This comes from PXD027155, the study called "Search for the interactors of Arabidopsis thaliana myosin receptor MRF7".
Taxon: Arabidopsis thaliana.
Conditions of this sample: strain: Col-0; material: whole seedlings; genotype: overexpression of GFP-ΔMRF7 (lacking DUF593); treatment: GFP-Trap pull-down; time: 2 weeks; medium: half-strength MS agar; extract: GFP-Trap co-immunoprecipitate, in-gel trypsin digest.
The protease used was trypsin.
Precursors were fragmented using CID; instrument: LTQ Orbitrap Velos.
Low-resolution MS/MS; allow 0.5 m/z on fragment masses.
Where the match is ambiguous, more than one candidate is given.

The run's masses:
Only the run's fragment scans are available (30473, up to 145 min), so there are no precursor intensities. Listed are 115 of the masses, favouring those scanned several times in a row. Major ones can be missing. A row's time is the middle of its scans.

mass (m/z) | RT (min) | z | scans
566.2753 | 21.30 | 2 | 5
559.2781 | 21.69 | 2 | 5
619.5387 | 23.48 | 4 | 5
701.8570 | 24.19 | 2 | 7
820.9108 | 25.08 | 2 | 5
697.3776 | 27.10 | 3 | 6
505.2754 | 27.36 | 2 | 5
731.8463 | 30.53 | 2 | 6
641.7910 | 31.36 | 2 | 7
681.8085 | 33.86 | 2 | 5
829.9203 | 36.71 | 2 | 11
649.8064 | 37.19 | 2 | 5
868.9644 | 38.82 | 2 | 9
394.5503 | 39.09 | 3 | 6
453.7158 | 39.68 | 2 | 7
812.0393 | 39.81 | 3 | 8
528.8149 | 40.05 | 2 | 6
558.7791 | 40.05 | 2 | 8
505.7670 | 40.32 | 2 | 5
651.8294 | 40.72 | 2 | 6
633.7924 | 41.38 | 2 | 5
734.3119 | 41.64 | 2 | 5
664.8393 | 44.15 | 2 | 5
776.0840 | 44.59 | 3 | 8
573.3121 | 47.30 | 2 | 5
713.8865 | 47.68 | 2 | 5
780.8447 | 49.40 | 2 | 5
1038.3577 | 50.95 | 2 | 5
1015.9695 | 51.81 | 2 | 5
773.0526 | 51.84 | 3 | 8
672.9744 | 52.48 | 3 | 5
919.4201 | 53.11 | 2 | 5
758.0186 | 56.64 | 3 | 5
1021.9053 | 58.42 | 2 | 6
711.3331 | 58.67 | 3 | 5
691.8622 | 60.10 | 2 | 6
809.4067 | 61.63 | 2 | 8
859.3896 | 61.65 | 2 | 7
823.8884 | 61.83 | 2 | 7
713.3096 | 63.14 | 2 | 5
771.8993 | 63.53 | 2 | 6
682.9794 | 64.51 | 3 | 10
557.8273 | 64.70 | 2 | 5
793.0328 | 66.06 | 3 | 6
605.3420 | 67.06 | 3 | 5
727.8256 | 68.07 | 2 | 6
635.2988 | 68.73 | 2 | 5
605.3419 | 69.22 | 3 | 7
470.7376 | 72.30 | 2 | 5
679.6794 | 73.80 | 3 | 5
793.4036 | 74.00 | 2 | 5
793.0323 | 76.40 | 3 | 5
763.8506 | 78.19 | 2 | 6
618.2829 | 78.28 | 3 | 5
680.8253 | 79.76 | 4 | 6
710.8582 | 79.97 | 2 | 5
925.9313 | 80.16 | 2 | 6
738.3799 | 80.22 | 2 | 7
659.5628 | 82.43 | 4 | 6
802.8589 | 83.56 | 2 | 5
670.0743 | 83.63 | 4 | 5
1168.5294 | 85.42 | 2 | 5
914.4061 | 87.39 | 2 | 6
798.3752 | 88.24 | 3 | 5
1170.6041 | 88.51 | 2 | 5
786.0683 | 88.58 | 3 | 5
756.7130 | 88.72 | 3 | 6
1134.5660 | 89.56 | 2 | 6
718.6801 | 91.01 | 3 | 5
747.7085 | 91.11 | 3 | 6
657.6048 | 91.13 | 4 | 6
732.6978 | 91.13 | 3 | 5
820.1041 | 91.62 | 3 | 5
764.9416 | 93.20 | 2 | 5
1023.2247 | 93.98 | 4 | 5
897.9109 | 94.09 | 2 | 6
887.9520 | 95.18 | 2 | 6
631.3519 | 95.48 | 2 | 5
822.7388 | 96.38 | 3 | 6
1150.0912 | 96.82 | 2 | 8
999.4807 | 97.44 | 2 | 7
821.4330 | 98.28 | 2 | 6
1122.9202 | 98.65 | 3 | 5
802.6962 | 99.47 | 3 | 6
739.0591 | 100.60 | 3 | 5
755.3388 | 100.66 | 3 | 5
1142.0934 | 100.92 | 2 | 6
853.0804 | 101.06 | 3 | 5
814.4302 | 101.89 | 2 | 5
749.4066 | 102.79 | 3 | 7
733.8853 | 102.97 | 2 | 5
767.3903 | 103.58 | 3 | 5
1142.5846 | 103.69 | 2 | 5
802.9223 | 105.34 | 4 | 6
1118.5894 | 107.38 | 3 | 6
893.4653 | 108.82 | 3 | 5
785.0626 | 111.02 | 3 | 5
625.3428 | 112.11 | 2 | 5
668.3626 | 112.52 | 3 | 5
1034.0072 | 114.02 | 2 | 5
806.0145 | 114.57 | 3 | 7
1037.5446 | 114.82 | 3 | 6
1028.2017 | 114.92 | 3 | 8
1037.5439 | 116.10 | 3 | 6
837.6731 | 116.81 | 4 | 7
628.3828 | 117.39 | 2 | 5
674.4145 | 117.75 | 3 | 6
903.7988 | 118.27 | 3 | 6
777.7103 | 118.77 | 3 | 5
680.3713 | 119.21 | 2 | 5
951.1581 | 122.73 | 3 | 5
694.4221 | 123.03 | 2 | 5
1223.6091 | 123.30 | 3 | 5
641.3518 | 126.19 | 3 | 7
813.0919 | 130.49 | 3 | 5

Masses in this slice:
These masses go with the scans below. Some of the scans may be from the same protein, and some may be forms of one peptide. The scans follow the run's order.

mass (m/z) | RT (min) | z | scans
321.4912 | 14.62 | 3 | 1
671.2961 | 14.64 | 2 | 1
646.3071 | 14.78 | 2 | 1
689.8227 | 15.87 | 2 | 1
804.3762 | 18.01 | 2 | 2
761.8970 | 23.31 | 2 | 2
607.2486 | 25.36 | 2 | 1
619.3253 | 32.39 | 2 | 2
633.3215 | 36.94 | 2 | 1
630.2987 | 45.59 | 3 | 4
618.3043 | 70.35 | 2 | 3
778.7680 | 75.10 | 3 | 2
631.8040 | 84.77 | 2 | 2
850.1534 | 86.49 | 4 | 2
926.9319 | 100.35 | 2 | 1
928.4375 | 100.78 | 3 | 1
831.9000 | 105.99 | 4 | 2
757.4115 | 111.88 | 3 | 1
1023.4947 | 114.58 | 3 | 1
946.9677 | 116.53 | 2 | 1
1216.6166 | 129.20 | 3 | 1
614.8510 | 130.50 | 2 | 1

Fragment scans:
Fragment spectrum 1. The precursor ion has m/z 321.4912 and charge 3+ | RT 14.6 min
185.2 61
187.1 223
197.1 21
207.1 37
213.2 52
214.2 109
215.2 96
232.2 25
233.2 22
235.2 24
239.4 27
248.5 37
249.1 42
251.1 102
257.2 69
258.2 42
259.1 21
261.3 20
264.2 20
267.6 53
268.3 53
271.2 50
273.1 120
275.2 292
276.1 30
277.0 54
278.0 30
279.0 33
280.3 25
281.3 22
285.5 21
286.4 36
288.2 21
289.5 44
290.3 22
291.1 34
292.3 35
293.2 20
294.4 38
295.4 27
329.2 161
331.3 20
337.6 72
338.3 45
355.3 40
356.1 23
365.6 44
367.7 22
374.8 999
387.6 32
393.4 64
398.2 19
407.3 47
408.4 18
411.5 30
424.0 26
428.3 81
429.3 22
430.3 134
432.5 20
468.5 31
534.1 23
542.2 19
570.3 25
Ions assigned:
374.8: y6^2
430.3: y3-NH3
187.1: a2
Top hit: DVVDSHYK (80%)
Protein: Glutamine synthetase cytosolic isozyme 1-1 (GLN1-1, Q56WN1), if the peptide is right

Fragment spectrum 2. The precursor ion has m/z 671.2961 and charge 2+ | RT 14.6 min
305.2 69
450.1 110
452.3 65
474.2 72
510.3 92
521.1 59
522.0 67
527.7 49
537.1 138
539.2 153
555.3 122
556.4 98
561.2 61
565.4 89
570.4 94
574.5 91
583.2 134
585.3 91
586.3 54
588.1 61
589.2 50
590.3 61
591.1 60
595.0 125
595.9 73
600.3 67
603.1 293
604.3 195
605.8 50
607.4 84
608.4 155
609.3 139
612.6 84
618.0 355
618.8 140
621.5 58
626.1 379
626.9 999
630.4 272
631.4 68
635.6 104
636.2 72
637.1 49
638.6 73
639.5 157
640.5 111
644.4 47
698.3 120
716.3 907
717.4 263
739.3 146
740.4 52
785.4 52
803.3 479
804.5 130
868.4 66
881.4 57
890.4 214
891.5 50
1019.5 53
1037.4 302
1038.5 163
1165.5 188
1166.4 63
Ions assigned:
305.2: y3 +QSA
452.3: y4 +M[Oxidation]
539.2: y5 +S
626.1: y6 +S
739.3: y7 +L
868.4: y8 +E
474.2: b4
603.1: b5 +E
716.3: b6 +L
803.3: b7 +S
890.4: b8 +S
1037.4: b9 +M[Oxidation]
1165.5: b10 +Q
583.2: b10^2
626.9: b11^2 +S
521.1: y5-H2O
585.3: b5-H2O
698.3: b6-H2O
785.4: b7-H2O
1019.5: b9-H2O
717.4: b6 13C
740.4: y7 13C
804.5: b7 13C
891.5: b8 13C
1038.5: b9 13C
1166.4: b10 13C
Top hit: KSEEELSSM[Oxidation]QSA (99%)
Protein: GTD-binding domain-containing protein (At2g24140, A0A1P8AZT2)

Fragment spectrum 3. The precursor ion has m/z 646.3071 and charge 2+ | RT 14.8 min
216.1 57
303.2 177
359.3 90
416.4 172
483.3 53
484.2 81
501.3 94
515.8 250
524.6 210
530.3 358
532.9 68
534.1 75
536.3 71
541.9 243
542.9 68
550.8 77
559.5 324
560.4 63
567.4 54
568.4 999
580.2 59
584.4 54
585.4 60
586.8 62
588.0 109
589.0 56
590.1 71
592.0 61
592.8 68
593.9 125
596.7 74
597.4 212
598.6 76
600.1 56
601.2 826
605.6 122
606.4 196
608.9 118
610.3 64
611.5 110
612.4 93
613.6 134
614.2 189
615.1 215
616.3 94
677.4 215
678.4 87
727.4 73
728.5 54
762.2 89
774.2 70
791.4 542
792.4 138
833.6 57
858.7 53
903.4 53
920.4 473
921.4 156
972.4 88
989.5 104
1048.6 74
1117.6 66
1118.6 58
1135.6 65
Ions assigned:
303.2: y2 +QR
416.4: y3 +L
530.3: y4 +N
677.4: y5 +M[Oxidation]
791.4: y6 +N
920.4: y7 +E
1048.6: y8 +Q
1135.6: y9 +S
568.4: y9^2
501.3: b5
762.2: b7 +NM[Oxidation]
989.5: b9 +NL
903.4: y7-NH3
515.8: y8-H2O^2
608.9: y10-H2O^2
483.3: b5-H2O
484.2: b5-NH3
597.4: b6-H2O
972.4: b9-NH3
216.1: a3
678.4: y5 13C
792.4: y6 13C
921.4: y7 13C
Top hit: GVSQENM[Oxidation]NLQR (99%)
Protein: GTD-binding domain-containing protein (At2g24140, A0A1P8AZT2)

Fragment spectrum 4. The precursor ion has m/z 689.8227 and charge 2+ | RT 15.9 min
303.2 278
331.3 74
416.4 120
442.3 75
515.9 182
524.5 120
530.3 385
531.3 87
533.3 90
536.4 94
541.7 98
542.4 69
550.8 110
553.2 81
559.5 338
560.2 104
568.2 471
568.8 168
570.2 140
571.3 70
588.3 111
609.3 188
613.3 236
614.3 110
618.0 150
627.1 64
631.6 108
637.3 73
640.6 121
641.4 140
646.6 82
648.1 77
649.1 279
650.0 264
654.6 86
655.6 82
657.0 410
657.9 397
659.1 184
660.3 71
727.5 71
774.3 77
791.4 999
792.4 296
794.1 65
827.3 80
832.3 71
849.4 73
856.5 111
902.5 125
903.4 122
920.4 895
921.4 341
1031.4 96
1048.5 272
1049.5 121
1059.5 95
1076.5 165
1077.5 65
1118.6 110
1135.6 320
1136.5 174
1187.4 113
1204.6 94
Relative to scan 3, this peptide measures about 87.03 Da heavier. Recurring here: scan 3's y2, y3, y4, y6, y7, y8, y9 and y9^2. Shifted by that mass: scan 3's b5 to 588.3 (b6 here), b7 to 849.4 (b8 here), b9 to 1076.5 (b10 here).
Ions assigned:
303.2: y2 +QR
416.4: y3 +L
530.3: y4 +N
791.4: y6 +NM[Oxidation]
920.4: y7 +E
1048.5: y8 +Q
1135.6: y9 +S
568.2: y9^2
618.0: y10^2 +V
646.6: y11^2 +G
331.3: b4
588.3: b6 +QE
849.4: b8 +NM[Oxidation]
1076.5: b10 +NL
1204.6: b11 +Q
660.3: y5-NH3
774.3: y6-NH3
902.5: y7-H2O
1031.4: y8-NH3
637.3: y11-H2O^2
442.3: b5-NH3
570.2: b6-H2O
832.3: b8-NH3
1059.5: b10-NH3
1187.4: b11-NH3
531.3: y4 13C
792.4: y6 13C
921.4: y7 13C
1049.5: y8 13C
1077.5: b10 13C
1136.5: y9 13C
Top hit: SGVSQENM[Oxidation]NLQR (99%)
Protein: GTD-binding domain-containing protein (At2g24140, A0A1P8AZT2)

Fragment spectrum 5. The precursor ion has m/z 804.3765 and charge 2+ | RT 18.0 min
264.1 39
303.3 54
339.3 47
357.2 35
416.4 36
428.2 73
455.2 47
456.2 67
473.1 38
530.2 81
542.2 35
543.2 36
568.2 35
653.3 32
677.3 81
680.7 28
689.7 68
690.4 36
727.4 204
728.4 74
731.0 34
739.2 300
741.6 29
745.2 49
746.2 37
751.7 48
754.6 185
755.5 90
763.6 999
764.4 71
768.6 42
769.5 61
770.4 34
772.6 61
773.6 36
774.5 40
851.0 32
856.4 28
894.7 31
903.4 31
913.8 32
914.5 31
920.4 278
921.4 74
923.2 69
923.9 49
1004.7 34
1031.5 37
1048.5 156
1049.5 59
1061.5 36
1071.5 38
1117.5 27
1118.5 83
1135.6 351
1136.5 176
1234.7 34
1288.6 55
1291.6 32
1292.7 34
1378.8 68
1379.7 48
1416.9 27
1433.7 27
Compared with scan 4, this peptide measures about 229.11 Da heavier. The peaks in common include scan 4's y2, y3, y4, y7, y8, y9 and y9^2. Shifted by that mass: that scan's b11 to 1433.7 (b13 here).
Ions assigned:
303.3: y2 +QR
416.4: y3 +L
530.2: y4 +N
677.3: y5 +M[Oxidation]
920.4: y7 +EN
1048.5: y8 +Q
1135.6: y9 +S
568.2: y9^2
1234.7: y10 +V
1291.6: y11 +G
1378.8: y12 +S
473.1: b5
1433.7: b13
774.5: y6-NH3
1031.5: y8-NH3
1117.5: y9-H2O
1118.5: y9-NH3
357.2: b4-NH3
455.2: b5-H2O
456.2: b5-NH3
543.2: b6-NH3
1061.5: b10-NH3
1288.6: b12-NH3
921.4: y7 13C
1049.5: y8 13C
1136.5: y9 13C
1379.7: y12 13C
Top hit: QTSGVSQENM[Oxidation]NLQR (99%)
Protein: GTD-binding domain-containing protein (At2g24140, A0A1P8AZT2)

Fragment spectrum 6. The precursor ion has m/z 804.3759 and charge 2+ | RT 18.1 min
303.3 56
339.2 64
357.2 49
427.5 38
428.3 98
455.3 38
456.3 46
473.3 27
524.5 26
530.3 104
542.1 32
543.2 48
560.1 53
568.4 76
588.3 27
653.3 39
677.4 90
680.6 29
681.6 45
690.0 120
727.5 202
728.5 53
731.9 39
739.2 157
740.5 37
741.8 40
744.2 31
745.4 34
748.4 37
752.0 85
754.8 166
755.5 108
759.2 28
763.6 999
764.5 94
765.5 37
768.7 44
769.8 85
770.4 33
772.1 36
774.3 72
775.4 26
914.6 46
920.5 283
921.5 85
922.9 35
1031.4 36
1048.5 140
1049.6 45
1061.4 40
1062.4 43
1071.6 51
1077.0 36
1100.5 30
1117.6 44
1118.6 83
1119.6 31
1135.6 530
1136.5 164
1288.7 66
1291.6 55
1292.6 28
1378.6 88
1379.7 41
Same precursor as scan 5 and at about the same time. Recurring here: scan 5's y4, y5, y7, y8, y9, y9^2, y11 and y12.
Ions assigned:
303.3: y2 +QR
530.3: y4 +NL
677.4: y5 +M[Oxidation]
920.5: y7 +EN
1048.5: y8 +Q
1135.6: y9 +S
568.4: y9^2
1291.6: y11 +GV
1378.6: y12 +S
690.0: y12^2
473.3: b5
774.3: y6-NH3
1031.4: y8-NH3
1117.6: y9-H2O
1118.6: y9-NH3
357.2: b4-NH3
455.3: b5-H2O
456.3: b5-NH3
543.2: b6-NH3
1061.4: b10-NH3
775.4: y6-NH3 13C
921.5: y7 13C
1049.6: y8 13C
1119.6: y9-NH3 13C
1136.5: y9 13C
1292.6: y11 13C
1379.7: y12 13C
Top hit: QTSGVSQENM[Oxidation]NLQR (99%)
Protein: GTD-binding domain-containing protein (At2g24140, A0A1P8AZT2)

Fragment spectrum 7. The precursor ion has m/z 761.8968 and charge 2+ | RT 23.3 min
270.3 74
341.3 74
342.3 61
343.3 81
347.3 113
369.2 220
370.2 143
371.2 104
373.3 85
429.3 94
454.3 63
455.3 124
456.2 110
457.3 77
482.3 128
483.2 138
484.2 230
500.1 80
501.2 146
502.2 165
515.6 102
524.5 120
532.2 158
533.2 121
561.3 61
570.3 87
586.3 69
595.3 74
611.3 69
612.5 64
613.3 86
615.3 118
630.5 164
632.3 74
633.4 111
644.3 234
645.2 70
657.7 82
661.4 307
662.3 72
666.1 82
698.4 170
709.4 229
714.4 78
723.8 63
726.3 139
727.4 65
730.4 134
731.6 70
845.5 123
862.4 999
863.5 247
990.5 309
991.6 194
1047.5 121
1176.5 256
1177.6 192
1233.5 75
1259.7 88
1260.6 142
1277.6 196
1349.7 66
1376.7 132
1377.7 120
Ions assigned:
347.3: y3 +TVK
533.2: y5 +GE
661.4: y6 +Q
270.3: b2 +RL
369.2: b3 +V
532.2: b4 +Y
633.4: b5 +T
862.4: b7 +ND
990.5: b8 +Q
1047.5: b9 +G
524.5: b9^2
1176.5: b10 +E
1277.6: b11 +T
1376.7: b12 +V
644.3: y6-NH3
1349.7: y12-NH3
615.3: b5-H2O
730.4: b6-NH3
845.5: b7-NH3
1259.7: b11-H2O
1260.6: b11-NH3
341.3: a3
645.2: y6-NH3 13C
662.3: y6 13C
863.5: b7 13C
1177.6: b10 13C
1377.7: b12 13C
Top hit: RLVYTNDQGETVK (99%)
Protein: Ferredoxin--NADP reductase, leaf isozyme 2, chloroplastic (LFNR2, Q8W493)

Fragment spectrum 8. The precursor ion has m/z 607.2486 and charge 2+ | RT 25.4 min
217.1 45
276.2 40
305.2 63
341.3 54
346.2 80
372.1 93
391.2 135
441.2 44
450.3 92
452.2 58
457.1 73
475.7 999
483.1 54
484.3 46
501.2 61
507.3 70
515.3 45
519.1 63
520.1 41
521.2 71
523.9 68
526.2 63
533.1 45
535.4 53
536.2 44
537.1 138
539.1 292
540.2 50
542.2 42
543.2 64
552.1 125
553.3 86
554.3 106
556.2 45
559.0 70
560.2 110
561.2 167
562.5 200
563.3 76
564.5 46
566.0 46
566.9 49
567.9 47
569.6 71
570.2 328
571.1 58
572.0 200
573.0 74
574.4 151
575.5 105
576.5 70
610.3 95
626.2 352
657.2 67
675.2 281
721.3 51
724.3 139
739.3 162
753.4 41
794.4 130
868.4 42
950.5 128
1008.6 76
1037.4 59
Relative to scan 2, this peptide measures about 128.10 Da lighter. Recurring here: scan 2's y3, y4, y5, y6, y7 and y8. Moved by the same mass: scan 2's b4 to 346.2 (b3 here), b7 to 675.2 (b6 here), b10 to 1037.4 (b9 here).
Ions assigned:
305.2: y3 +QSA
452.2: y4 +M[Oxidation]
539.1: y5 +S
626.2: y6 +S
739.3: y7 +L
868.4: y8 +E
217.1: b2 +SE
346.2: b3 +E
675.2: b6 +ELS
1037.4: b9 +SM[Oxidation]Q
521.2: y5-H2O
721.3: y7-H2O
457.1: b4-H2O
570.2: b5-H2O
657.2: b6-H2O
560.2: a5
540.2: y5 13C
571.1: b5-H2O 13C
Top hit: SEEELSSM[Oxidation]QSA (99%)
Protein: GTD-binding domain-containing protein (At2g24140, A0A1P8AZT2)

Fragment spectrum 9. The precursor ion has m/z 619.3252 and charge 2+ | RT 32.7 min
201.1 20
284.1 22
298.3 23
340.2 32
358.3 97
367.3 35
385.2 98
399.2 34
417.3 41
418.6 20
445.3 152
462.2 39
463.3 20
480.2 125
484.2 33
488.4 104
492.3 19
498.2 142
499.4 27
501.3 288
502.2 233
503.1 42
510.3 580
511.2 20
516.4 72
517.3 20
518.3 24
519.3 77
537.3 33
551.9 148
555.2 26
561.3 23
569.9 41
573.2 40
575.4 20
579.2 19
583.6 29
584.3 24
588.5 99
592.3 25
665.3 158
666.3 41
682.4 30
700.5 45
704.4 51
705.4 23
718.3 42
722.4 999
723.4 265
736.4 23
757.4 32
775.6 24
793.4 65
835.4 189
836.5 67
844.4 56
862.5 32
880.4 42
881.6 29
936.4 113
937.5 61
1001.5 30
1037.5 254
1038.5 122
Ions assigned:
358.3: y3 +PNK
445.3: y4 +S
665.3: y6 +YG
722.4: y7 +G
835.4: y8 +I
936.4: y9 +T
1037.5: y10 +T
519.3: y10^2
569.9: y11^2 +T
201.1: b2 +VT
516.4: b5 +TTI
736.4: b7 +GY
793.4: b8 +G
880.4: b9 +S
340.2: y3-H2O
484.2: y5-H2O
704.4: y7-H2O
510.3: y10-H2O^2
284.1: b3-H2O
385.2: b4-H2O
498.2: b5-H2O
718.3: b7-H2O
862.5: b9-H2O
488.4: a5
499.4: b5-H2O 13C
517.3: b5 13C
666.3: y6 13C
723.4: y7 13C
836.5: y8 13C
881.6: b9 13C
937.5: y9 13C
1038.5: y10 13C
Top hit: VTTTIGYGSPNK (99%)
Protein: Transketolase-1, chloroplastic (TKL-1, Q8RWV0) (or a close relative)

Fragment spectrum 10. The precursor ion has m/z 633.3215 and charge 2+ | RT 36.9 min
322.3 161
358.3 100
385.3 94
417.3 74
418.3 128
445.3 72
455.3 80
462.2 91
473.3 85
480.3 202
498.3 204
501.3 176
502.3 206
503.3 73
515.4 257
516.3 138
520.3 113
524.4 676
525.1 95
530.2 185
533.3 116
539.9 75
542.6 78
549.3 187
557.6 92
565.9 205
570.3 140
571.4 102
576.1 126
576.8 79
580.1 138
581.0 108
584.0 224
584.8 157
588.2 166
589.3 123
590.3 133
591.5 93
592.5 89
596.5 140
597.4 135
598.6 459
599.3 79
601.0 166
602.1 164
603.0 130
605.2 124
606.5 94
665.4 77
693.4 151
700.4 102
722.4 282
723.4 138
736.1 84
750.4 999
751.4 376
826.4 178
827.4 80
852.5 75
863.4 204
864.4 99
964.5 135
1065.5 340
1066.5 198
Compared with scan 9, this peptide measures about 27.99 Da heavier. The peaks in common include scan 9's y3. Shifted by that mass: that scan's y4 to 473.3, y6 to 693.4, y7 to 750.4, y8 to 863.4, y9 to 964.5.
Ions assigned:
358.3: y3 +PNK
473.3: y4 +S[Formyl]
530.2: y5 +G
693.4: y6 +Y
750.4: y7 +G
863.4: y8 +I
964.5: y9 +T
1065.5: y10 +T
533.3: y10^2
584.0: y11^2 +T
524.4: y10-H2O^2
385.3: b4-H2O
498.3: b5-H2O
751.4: y7 13C
864.4: y8 13C
1066.5: y10 13C
Top hit: VTTTIGYGS[Formyl]PNK (85%)
Protein: Transketolase-1, chloroplastic (TKL-1, Q8RWV0) (or a close relative)

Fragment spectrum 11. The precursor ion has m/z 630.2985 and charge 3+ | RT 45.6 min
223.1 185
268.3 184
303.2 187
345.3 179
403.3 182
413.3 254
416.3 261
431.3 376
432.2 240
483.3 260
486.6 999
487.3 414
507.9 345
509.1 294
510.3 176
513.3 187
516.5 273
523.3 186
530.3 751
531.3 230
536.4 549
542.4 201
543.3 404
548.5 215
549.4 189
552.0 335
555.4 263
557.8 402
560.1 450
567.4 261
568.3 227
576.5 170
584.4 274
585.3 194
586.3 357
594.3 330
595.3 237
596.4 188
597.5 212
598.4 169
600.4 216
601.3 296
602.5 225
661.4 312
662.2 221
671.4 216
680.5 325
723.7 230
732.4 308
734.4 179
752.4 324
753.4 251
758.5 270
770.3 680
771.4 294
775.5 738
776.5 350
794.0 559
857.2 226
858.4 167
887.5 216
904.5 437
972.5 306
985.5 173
Relative to scan 5, this peptide measures about 281.14 Da heavier. Shared peaks include scan 5's y2, y3 and y4.
Ions assigned:
303.2: y2 +QR
416.3: y3 +L
530.3: y4 +N
661.4: y5 +M
775.5: y6 +N
904.5: y7 +E
560.1: y9^2 +SQ
732.4: y13^2
671.4: b7
770.3: b8 +V
985.5: b10 +SQ
557.8: b11^2 +E
680.5: b13^2 +NM
794.0: b15^2 +NL
513.3: y4-NH3
887.5: y7-NH3
531.3: y4 13C
771.4: b8 13C
776.5: y6 13C
Top hit: EPAQTSGVSQENMNLQR (99%)
Protein: GTD-binding domain-containing protein (At2g24140, A0A1P8AZT2)

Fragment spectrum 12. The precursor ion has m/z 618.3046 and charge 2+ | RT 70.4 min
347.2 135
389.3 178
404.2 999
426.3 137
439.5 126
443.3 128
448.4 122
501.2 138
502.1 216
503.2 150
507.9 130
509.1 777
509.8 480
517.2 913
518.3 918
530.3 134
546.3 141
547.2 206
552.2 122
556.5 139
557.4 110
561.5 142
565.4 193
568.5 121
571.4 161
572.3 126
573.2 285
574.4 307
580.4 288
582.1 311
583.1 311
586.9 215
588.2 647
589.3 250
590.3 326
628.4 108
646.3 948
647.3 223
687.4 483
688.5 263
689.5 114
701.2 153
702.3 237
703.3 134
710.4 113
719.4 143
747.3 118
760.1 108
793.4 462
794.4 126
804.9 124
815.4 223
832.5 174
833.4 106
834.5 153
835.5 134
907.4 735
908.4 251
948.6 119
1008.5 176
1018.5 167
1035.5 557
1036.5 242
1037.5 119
Ions assigned:
347.2: y3 +GDR
404.2: y4 +G
517.2: y5 +I
646.3: y6 +E
793.4: y7 +F
907.4: y8 +N
1035.5: y9 +Q
518.3: y9^2
443.3: b4
590.3: b5 +F
719.4: b6 +E
832.5: b7 +I
1018.5: y9-NH3
426.3: b4-NH3
573.2: b5-NH3
701.2: b6-H2O
702.3: b6-NH3
647.3: y6 13C
703.3: b6-NH3 13C
794.4: y7 13C
833.4: b7 13C
908.4: y8 13C
1036.5: y9 13C
Top hit: SLQNFEIGGDR (99%)
Protein: Fumarate hydratase 2 (FUM2, Q9FI53)

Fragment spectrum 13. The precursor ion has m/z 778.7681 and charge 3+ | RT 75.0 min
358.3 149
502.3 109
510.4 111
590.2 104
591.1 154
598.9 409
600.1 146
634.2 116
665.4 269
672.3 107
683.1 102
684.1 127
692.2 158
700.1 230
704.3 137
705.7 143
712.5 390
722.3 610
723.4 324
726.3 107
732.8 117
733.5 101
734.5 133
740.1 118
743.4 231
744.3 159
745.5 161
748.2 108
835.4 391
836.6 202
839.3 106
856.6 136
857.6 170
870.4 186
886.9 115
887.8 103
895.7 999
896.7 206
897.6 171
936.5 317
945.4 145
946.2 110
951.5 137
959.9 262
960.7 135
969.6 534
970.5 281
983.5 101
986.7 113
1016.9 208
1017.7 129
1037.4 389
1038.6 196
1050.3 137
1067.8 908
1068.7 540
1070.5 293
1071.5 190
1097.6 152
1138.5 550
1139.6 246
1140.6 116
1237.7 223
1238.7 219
Against scan 9, the neutral mass is about 1096.65 Da heavier. Recurring here: that scan's y3, y6, y7, y8 and y9. Shifted by that mass, divided by the ion's charge: scan 9's y10^2 to 1067.8 (y20^2 here).
Ions assigned:
358.3: y3 +PNK
502.3: y5 +GS
665.4: y6 +Y
722.3: y7 +G
835.4: y8 +I
936.5: y9 +T
1138.5: y11 +TT
1237.7: y12 +V
740.1: y14^2 +IK
895.7: y17^2 +PTL
959.9: y18^2 +K
1067.8: y20^2 +TD
712.5: y20^3
743.4: b7
856.6: b8 +L
969.6: b9 +I
598.9: b11^2 +KV
700.1: b13^2 +TT
704.3: y7-H2O
726.3: b7-NH3
951.5: b9-H2O
1037.4: y10 or b20^2
723.4: y7 13C
836.6: y8 13C
970.5: b9 13C
1139.6: y11 13C
1238.7: y12 13C
Top hit: TVTDKPTLIKVTTTIGYGSPNK (99%)
Protein: Transketolase-1, chloroplastic (TKL-1, Q8RWV0)

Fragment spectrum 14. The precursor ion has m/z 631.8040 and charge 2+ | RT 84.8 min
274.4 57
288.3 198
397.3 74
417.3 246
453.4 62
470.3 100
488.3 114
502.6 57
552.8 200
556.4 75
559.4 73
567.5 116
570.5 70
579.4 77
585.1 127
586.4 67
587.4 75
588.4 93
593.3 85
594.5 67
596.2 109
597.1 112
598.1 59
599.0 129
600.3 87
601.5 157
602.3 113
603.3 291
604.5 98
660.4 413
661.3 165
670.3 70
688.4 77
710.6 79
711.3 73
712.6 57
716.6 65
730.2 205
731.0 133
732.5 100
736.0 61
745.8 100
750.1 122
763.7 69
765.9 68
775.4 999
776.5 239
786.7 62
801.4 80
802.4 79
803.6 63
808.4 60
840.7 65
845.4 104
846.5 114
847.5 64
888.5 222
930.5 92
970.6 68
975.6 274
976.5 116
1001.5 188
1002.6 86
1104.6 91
Ions assigned:
417.3: y3 +EIR
660.4: y5 +GW
775.4: y6 +D
888.5: y7 +L
975.6: y8 +S
1104.6: y9 +E
552.8: y9^2
588.4: y10^2 +A
488.3: b5
846.5: b8 +DGW
586.4: y4-NH3
470.3: b5-H2O
288.3: y2 or b3
603.3: b6 or y4
661.3: y5 13C
776.5: y6 13C
847.5: b8 13C
976.5: y8 13C
Top hit: SAESLDGWEIR (99%)
Protein: Protein HIGH CHLOROPHYLL FLUORESCENCE PHENOTYPE 173, chloroplastic (HCF173, Q8W4D6)

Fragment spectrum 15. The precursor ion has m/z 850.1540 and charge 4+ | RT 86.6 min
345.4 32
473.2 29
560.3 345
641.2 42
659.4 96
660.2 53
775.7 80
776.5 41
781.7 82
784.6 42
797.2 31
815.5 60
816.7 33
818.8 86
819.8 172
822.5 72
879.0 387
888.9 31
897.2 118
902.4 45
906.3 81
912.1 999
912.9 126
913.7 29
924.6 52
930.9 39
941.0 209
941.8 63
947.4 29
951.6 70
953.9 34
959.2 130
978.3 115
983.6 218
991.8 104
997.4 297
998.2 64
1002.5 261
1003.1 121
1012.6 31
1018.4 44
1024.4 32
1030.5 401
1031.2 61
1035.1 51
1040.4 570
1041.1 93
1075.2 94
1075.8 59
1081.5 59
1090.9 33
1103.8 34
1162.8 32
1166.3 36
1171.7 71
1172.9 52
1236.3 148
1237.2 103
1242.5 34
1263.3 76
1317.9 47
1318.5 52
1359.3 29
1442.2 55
Ions assigned: no ion series assigned
Top hit: unidentified

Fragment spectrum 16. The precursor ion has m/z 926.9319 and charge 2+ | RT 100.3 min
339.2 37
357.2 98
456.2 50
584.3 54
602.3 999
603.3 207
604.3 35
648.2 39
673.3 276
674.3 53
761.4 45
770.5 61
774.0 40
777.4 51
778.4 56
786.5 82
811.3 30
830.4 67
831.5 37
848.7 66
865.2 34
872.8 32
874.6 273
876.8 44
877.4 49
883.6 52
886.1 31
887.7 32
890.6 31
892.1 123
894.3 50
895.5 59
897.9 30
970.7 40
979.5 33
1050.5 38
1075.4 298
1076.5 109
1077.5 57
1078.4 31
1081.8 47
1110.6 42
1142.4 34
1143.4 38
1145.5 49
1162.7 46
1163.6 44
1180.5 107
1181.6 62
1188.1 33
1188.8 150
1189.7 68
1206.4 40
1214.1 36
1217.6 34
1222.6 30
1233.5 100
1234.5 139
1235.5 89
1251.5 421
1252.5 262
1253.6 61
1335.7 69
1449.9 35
Ions assigned:
602.3: y6
673.3: y7 +A
786.5: y8 +L
1075.4: y10 +C[Propionamide]D
1188.8: y11 +L
1335.7: y12 +F
1449.9: y13 +N
778.4: b7
1180.5: b10 +C[Propionamide]DL
1251.5: b11 +A
584.3: y6-H2O
648.2: b6-NH3
761.4: b7-NH3
1050.5: b9-NH3
1233.5: b11-H2O
1234.5: b11-NH3
603.3: y6 13C
674.3: y7 13C
1076.5: y10 13C
1181.6: b10 13C
1189.7: y11 13C
1235.5: b11-NH3 13C
1252.5: b11 13C
Top hit: GVC[Carbamidomethyl]SNFLC[Propionamide]DLAPGSDVK (75%)
Protein: Ferredoxin--NADP reductase, leaf isozyme 2, chloroplastic (LFNR2, Q8W493), if the peptide is right

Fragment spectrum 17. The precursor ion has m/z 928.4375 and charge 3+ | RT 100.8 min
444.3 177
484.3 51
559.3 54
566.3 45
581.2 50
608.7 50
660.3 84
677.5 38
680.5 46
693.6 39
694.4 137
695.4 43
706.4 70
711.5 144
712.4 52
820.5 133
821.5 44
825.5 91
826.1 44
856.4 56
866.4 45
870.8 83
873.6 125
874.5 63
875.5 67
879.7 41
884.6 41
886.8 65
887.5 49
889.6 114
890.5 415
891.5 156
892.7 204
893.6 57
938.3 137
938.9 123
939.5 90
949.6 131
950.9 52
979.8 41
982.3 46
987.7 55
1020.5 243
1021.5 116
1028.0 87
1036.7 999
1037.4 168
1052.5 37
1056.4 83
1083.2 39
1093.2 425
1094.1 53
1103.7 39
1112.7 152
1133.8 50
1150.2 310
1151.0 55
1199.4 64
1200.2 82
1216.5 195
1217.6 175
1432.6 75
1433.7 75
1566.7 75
Ions assigned:
444.3: y4
559.3: y5 +D
706.4: y6 +F
820.5: y7 +N
949.6: y8 +E
1020.5: y9 +A
1216.5: y11 +PV
1432.6: y13 +TD
825.5: y15^2 +GC[Carbamidomethyl]
938.3: y17^2 +PE
1036.7: y19^2 +PV
1093.2: y20^2 +L
1150.2: y21^2 +N[Deamidated]
1200.2: y22^2 +V
484.3: b5
581.2: b6-H2O
694.4: b7-H2O
873.6: b17-H2O^2
821.5: y7 13C
1021.5: y9 13C
1217.6: y11 13C
1433.7: y13 13C
Top hit: GAQQVN[Deamidated]LPVPEGC[Carbamidomethyl]TDPVAENFDPTAR (50%); else GAQQVNLPVPEGC[Carbamidomethyl]TDPVAENFDPTAR as its M+1 isotope (30%); else GAQQ[Deamidated]VNLPVPEGC[Carbamidomethyl]TDPVAENFDPTAR (5%); else GAQ[Deamidated]QVNLPVPEGC[Carbamidomethyl]TDPVAENFDPTAR (5%)
Protein: Ribulose bisphosphate carboxylase/oxygenase activase, chloroplastic (RCA, P10896)

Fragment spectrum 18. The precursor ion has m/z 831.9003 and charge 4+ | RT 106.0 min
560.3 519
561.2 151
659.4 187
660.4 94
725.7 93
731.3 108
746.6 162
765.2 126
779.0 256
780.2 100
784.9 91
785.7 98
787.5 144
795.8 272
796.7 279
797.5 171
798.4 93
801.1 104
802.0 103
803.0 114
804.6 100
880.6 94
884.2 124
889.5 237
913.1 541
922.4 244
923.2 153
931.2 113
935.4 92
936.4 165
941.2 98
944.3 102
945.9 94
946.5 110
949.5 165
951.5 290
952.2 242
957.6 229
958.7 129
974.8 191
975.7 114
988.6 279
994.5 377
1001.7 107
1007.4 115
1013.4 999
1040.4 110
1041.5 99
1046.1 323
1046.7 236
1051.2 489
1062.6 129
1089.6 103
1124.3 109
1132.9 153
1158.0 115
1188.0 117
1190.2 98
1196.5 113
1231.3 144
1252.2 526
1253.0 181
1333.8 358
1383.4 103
Ions assigned:
560.3: y5
659.4: y6 +V
951.5: y8 +EY
1231.3: y23^2
935.4: b9
1062.6: b21^2
1252.2: b24^2 +SYE
1333.8: b25^2 +Y
1383.4: b26^2 +V
994.5: b28^3 +SQ
1051.2: b30^3 +GL
913.1: b18^2 or y25^3
1013.4: y28^3 or b29^3
561.2: y5 13C
660.4: y6 13C
Top hit: GMVDSVFQAPMGTGTHHAVLSSYEYVSQGLR (99%)
Protein: Ribulose bisphosphate carboxylase/oxygenase activase, chloroplastic (RCA, P10896)

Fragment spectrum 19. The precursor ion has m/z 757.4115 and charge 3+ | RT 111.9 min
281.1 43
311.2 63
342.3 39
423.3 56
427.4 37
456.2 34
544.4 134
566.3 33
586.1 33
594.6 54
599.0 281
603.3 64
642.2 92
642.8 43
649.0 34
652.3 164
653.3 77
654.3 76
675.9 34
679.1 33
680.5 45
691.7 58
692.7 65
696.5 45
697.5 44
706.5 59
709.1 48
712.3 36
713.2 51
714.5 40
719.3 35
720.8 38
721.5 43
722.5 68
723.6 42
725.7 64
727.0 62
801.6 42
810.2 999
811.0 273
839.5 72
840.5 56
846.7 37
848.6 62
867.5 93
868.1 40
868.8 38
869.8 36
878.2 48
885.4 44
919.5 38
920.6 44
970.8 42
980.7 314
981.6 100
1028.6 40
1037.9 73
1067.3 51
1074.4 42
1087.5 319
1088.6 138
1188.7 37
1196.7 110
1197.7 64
Ions assigned:
603.3: y5
839.5: y7 +VH
1196.7: y10 +PFL
599.0: y10^2
810.2: y14^2
867.5: y15^2 +D
980.7: y17^2 +PE
1087.5: y19^2 +VN
311.2: b3 +PVN
652.3: b6 +PED
1074.4: b10
653.3: b6 13C
1197.7: y10 13C
Top hit: PVNPEDPPLDPFLVHTLTIR (99%)
Protein: Protein HIGH CHLOROPHYLL FLUORESCENCE PHENOTYPE 173, chloroplastic (HCF173, Q8W4D6)

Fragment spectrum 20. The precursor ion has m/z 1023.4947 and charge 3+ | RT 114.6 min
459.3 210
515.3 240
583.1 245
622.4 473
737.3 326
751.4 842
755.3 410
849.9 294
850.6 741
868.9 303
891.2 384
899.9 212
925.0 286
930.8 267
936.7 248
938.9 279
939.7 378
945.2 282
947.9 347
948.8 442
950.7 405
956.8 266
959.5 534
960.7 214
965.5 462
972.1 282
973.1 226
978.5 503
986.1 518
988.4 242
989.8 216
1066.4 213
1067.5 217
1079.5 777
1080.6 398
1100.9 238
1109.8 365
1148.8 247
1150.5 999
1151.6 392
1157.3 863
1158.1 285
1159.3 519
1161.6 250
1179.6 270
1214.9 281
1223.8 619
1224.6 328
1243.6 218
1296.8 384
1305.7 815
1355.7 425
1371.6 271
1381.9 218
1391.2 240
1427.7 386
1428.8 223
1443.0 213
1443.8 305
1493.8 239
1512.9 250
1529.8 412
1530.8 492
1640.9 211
Ions assigned:
459.3: y4
622.4: y5 +Y
751.4: y6 +E
850.6: y7 +V
978.5: y8 +Q
1079.5: y9 +T
1150.5: y10 +A
1427.7: y13 +GGY
945.2: y17^2
1157.3: y21^2
989.8: y27^3
583.1: b5
755.3: b7 +AT
965.5: b9 +PL
1179.6: b11 +TL
1493.8: b14 +GQE
1640.9: b15 +F
849.9: b16^2 +G
959.5: b18^2 +GY
1109.8: b21^2 +ATQ
1159.3: b22^2 +V
1223.8: b23^2 +E
737.3: b7-H2O
1161.6: b11-H2O
868.9: b17-H2O^2
986.1: b19-H2O^2
1080.6: y9 13C
1151.6: y10 13C
1428.8: y13 13C
Top hit: THTQDATPLTLGQEFGGYATQVEYGLNR as its M+1 isotope (75%); else THTQDATPLTLGQ[Deamidated]EFGGYATQVEYGLNR (5%)
Deamidation and a 13C precursor both add about 1 Da.
Protein: Fumarate hydratase 2 (FUM2, Q9FI53)

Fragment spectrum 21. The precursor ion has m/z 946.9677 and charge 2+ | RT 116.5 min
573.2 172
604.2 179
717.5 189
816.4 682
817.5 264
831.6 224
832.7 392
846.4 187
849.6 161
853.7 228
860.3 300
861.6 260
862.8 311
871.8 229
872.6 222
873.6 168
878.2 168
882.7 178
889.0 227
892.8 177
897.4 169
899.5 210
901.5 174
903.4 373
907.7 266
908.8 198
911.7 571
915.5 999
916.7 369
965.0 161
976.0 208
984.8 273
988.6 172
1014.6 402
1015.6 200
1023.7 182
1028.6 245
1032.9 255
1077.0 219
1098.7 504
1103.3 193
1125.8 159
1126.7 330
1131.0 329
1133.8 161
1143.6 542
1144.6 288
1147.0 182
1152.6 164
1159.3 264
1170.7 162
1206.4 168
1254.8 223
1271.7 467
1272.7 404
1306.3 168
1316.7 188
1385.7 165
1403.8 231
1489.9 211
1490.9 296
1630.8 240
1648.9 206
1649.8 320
Ions assigned:
573.2: y5
816.4: y7 +NE
915.5: y8 +V
1014.6: y9 +V
1143.6: y10 +E
1271.7: y11 +Q
1648.9: y14 +TYI
882.7: y15^2 +D
604.2: b5-NH3
860.3: b7-H2O
1630.8: b14-H2O
817.5: y7 13C
916.7: y8 13C
1015.6: y9 13C
1144.6: y10 13C
1272.7: y11 13C
Top hit: QDTYIQEVVNETLDPK as its M+1 isotope (98%)
Protein: Cytochrome P450 83A1 (CYP83A1, P48421)

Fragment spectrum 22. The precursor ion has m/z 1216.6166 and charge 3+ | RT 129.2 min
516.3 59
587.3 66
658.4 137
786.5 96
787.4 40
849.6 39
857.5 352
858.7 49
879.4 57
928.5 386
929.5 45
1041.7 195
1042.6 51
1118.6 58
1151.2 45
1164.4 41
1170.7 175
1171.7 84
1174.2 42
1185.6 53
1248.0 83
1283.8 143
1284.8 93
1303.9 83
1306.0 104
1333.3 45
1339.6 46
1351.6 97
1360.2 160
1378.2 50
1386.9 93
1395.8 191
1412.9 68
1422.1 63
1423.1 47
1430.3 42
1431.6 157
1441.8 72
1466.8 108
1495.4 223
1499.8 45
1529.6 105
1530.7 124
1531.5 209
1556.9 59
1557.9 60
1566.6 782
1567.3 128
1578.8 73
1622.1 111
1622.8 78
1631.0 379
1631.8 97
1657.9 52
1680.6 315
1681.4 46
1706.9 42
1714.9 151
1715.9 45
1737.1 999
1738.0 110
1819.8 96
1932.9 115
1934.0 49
Ions assigned:
516.3: y4
587.3: y5 +A
658.4: y6 +A
786.5: y7 +Q
857.5: y8 +A
928.5: y9 +A
1041.7: y10 +I
1170.7: y11 +E
1283.8: y12 +L
1412.9: y13 +E
1499.8: y14 +S
1556.9: y15 +G
1657.9: y16 +T
1714.9: y17 +G
1333.3: y26^2
1578.8: y31^2
1431.6: b29^2
1531.5: b31^2 +QA
1566.6: b32^2 +A
1631.0: b33^2 +E
1680.6: b34^2 +V
1737.1: b35^2 +L
1395.8: y13-NH3
787.4: y7 13C
858.7: y8 13C
929.5: y9 13C
1042.6: y10 13C
1171.7: y11 13C
1284.8: y12 13C
1715.9: y17 13C
Top hit: GGYTISDDSSGN[Deamidated]KPDVILIGTGSELEIAAQAAEVLR (40%); else GGYTISDDSSGNKPDVILIGTGSELEIAAQAAEVLR as its M+1 isotope (20%)
Deamidation and a 13C precursor both add about 1 Da.
Protein: Transketolase-1, chloroplastic (TKL-1, Q8RWV0), if the peptide is right

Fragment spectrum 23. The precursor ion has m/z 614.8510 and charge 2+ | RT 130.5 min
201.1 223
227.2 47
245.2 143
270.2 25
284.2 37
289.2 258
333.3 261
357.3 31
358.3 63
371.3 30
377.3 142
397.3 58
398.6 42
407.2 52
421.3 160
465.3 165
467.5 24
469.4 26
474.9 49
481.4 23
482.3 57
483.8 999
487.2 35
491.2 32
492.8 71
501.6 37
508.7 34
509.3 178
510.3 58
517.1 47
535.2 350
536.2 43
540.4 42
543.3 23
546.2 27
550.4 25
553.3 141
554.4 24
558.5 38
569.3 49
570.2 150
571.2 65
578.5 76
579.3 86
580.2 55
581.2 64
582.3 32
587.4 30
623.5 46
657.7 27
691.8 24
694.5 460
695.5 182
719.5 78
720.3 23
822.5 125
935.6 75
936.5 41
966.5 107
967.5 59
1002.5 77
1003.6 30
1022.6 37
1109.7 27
Ions assigned:
407.2: y4
535.2: y5 +Q
719.5: y7 +LA
1002.5: y9 +PW
227.2: b2 +LL
510.3: b4 +PW
623.5: b5 +L
694.5: b6 +A
822.5: b7 +Q
935.6: b8 +L
1022.6: b9 +S
1109.7: b10 +S
482.3: a4
536.2: y5 13C
695.5: b6 13C
720.3: y7 13C
936.5: b8 13C
1003.6: y9 13C
Top hit: LLPWLAQLSST (99%)
Protein: Alpha/beta-Hydrolases superfamily protein (CLD1, F4KBJ3)

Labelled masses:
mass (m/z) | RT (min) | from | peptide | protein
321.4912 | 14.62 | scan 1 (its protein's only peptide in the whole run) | DVVDSHYK (uncertain) | GLN1-1, if the peptide is right (rests on one peptide)
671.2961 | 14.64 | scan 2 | KSEEELSSM[Oxidation]QSA | GTD-binding domain-containing protein (A0A1P8AZT2)
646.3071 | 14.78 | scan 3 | GVSQENM[Oxidation]NLQR | GTD-binding domain-containing protein (A0A1P8AZT2)
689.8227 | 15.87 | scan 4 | SGVSQENM[Oxidation]NLQR | GTD-binding domain-containing protein (A0A1P8AZT2)
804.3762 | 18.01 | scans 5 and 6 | QTSGVSQENM[Oxidation]NLQR | GTD-binding domain-containing protein (A0A1P8AZT2)
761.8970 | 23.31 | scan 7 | RLVYTNDQGETVK | LFNR2
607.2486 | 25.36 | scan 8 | SEEELSSM[Oxidation]QSA | GTD-binding domain-containing protein (A0A1P8AZT2)
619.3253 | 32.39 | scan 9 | VTTTIGYGSPNK | TKL-1 (or a close relative)
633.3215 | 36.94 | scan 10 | VTTTIGYGS[Formyl]PNK | TKL-1 (or a close relative)
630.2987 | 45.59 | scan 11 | EPAQTSGVSQENMNLQR | GTD-binding domain-containing protein (A0A1P8AZT2)
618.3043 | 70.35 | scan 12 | SLQNFEIGGDR | FUM2
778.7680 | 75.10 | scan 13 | TVTDKPTLIKVTTTIGYGSPNK | TKL-1
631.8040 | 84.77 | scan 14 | SAESLDGWEIR | HCF173
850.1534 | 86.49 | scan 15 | unassigned | -
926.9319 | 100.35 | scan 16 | GVC[Carbamidomethyl]SNFLC[Propionamide]DLAPGSDVK (uncertain) | LFNR2, if the peptide is right
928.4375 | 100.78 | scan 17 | GAQQVN[Deamidated]LPVPEGC[Carbamidomethyl]TDPVAENFDPTAR (modification uncertain) | RCA
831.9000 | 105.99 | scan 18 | GMVDSVFQAPMGTGTHHAVLSSYEYVSQGLR | RCA
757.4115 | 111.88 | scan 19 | PVNPEDPPLDPFLVHTLTIR | HCF173
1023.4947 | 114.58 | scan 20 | THTQDATPLTLGQEFGGYATQVEYGLNR as its M+1 isotope (uncertain) | FUM2
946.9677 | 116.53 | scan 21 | QDTYIQEVVNETLDPK as its M+1 isotope | CYP83A1
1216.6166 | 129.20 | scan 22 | GGYTISDDSSGN[Deamidated]KPDVILIGTGSELEIAAQAAEVLR (only a guess) | TKL-1, if the peptide is right
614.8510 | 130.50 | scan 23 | LLPWLAQLSST | CLD1

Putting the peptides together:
- Scans 2, 3, 4, 5, 6, 8 and 11: 6 peptides of GTD-binding domain-containing protein (At2g24140, A0A1P8AZT2). These scans cover residues 276-304 of its 324 residues.
- Scans 9, 10 and 13: 2 peptides of Transketolase-1, chloroplastic (TKL-1, Q8RWV0). These scans cover residues 312-333 of its 741 residues. 1 of the peptides could also come from a close relative. Scan 22 may belong here too.
- Scans 12 and 20: 2 peptides of Fumarate hydratase 2 (FUM2, Q9FI53). These scans cover residues 64-74 and 222-249 of its 499 residues.
- Scans 14 and 19: 2 peptides of Protein HIGH CHLOROPHYLL FLUORESCENCE PHENOTYPE 173, chloroplastic (HCF173, Q8W4D6). These scans cover residues 287-297 and 410-429 of its 598 residues.
- Scans 17 and 18: 2 peptides of Ribulose bisphosphate carboxylase/oxygenase activase, chloroplastic (RCA, P10896). These scans cover residues 90-120 and 439-464 of its 474 residues.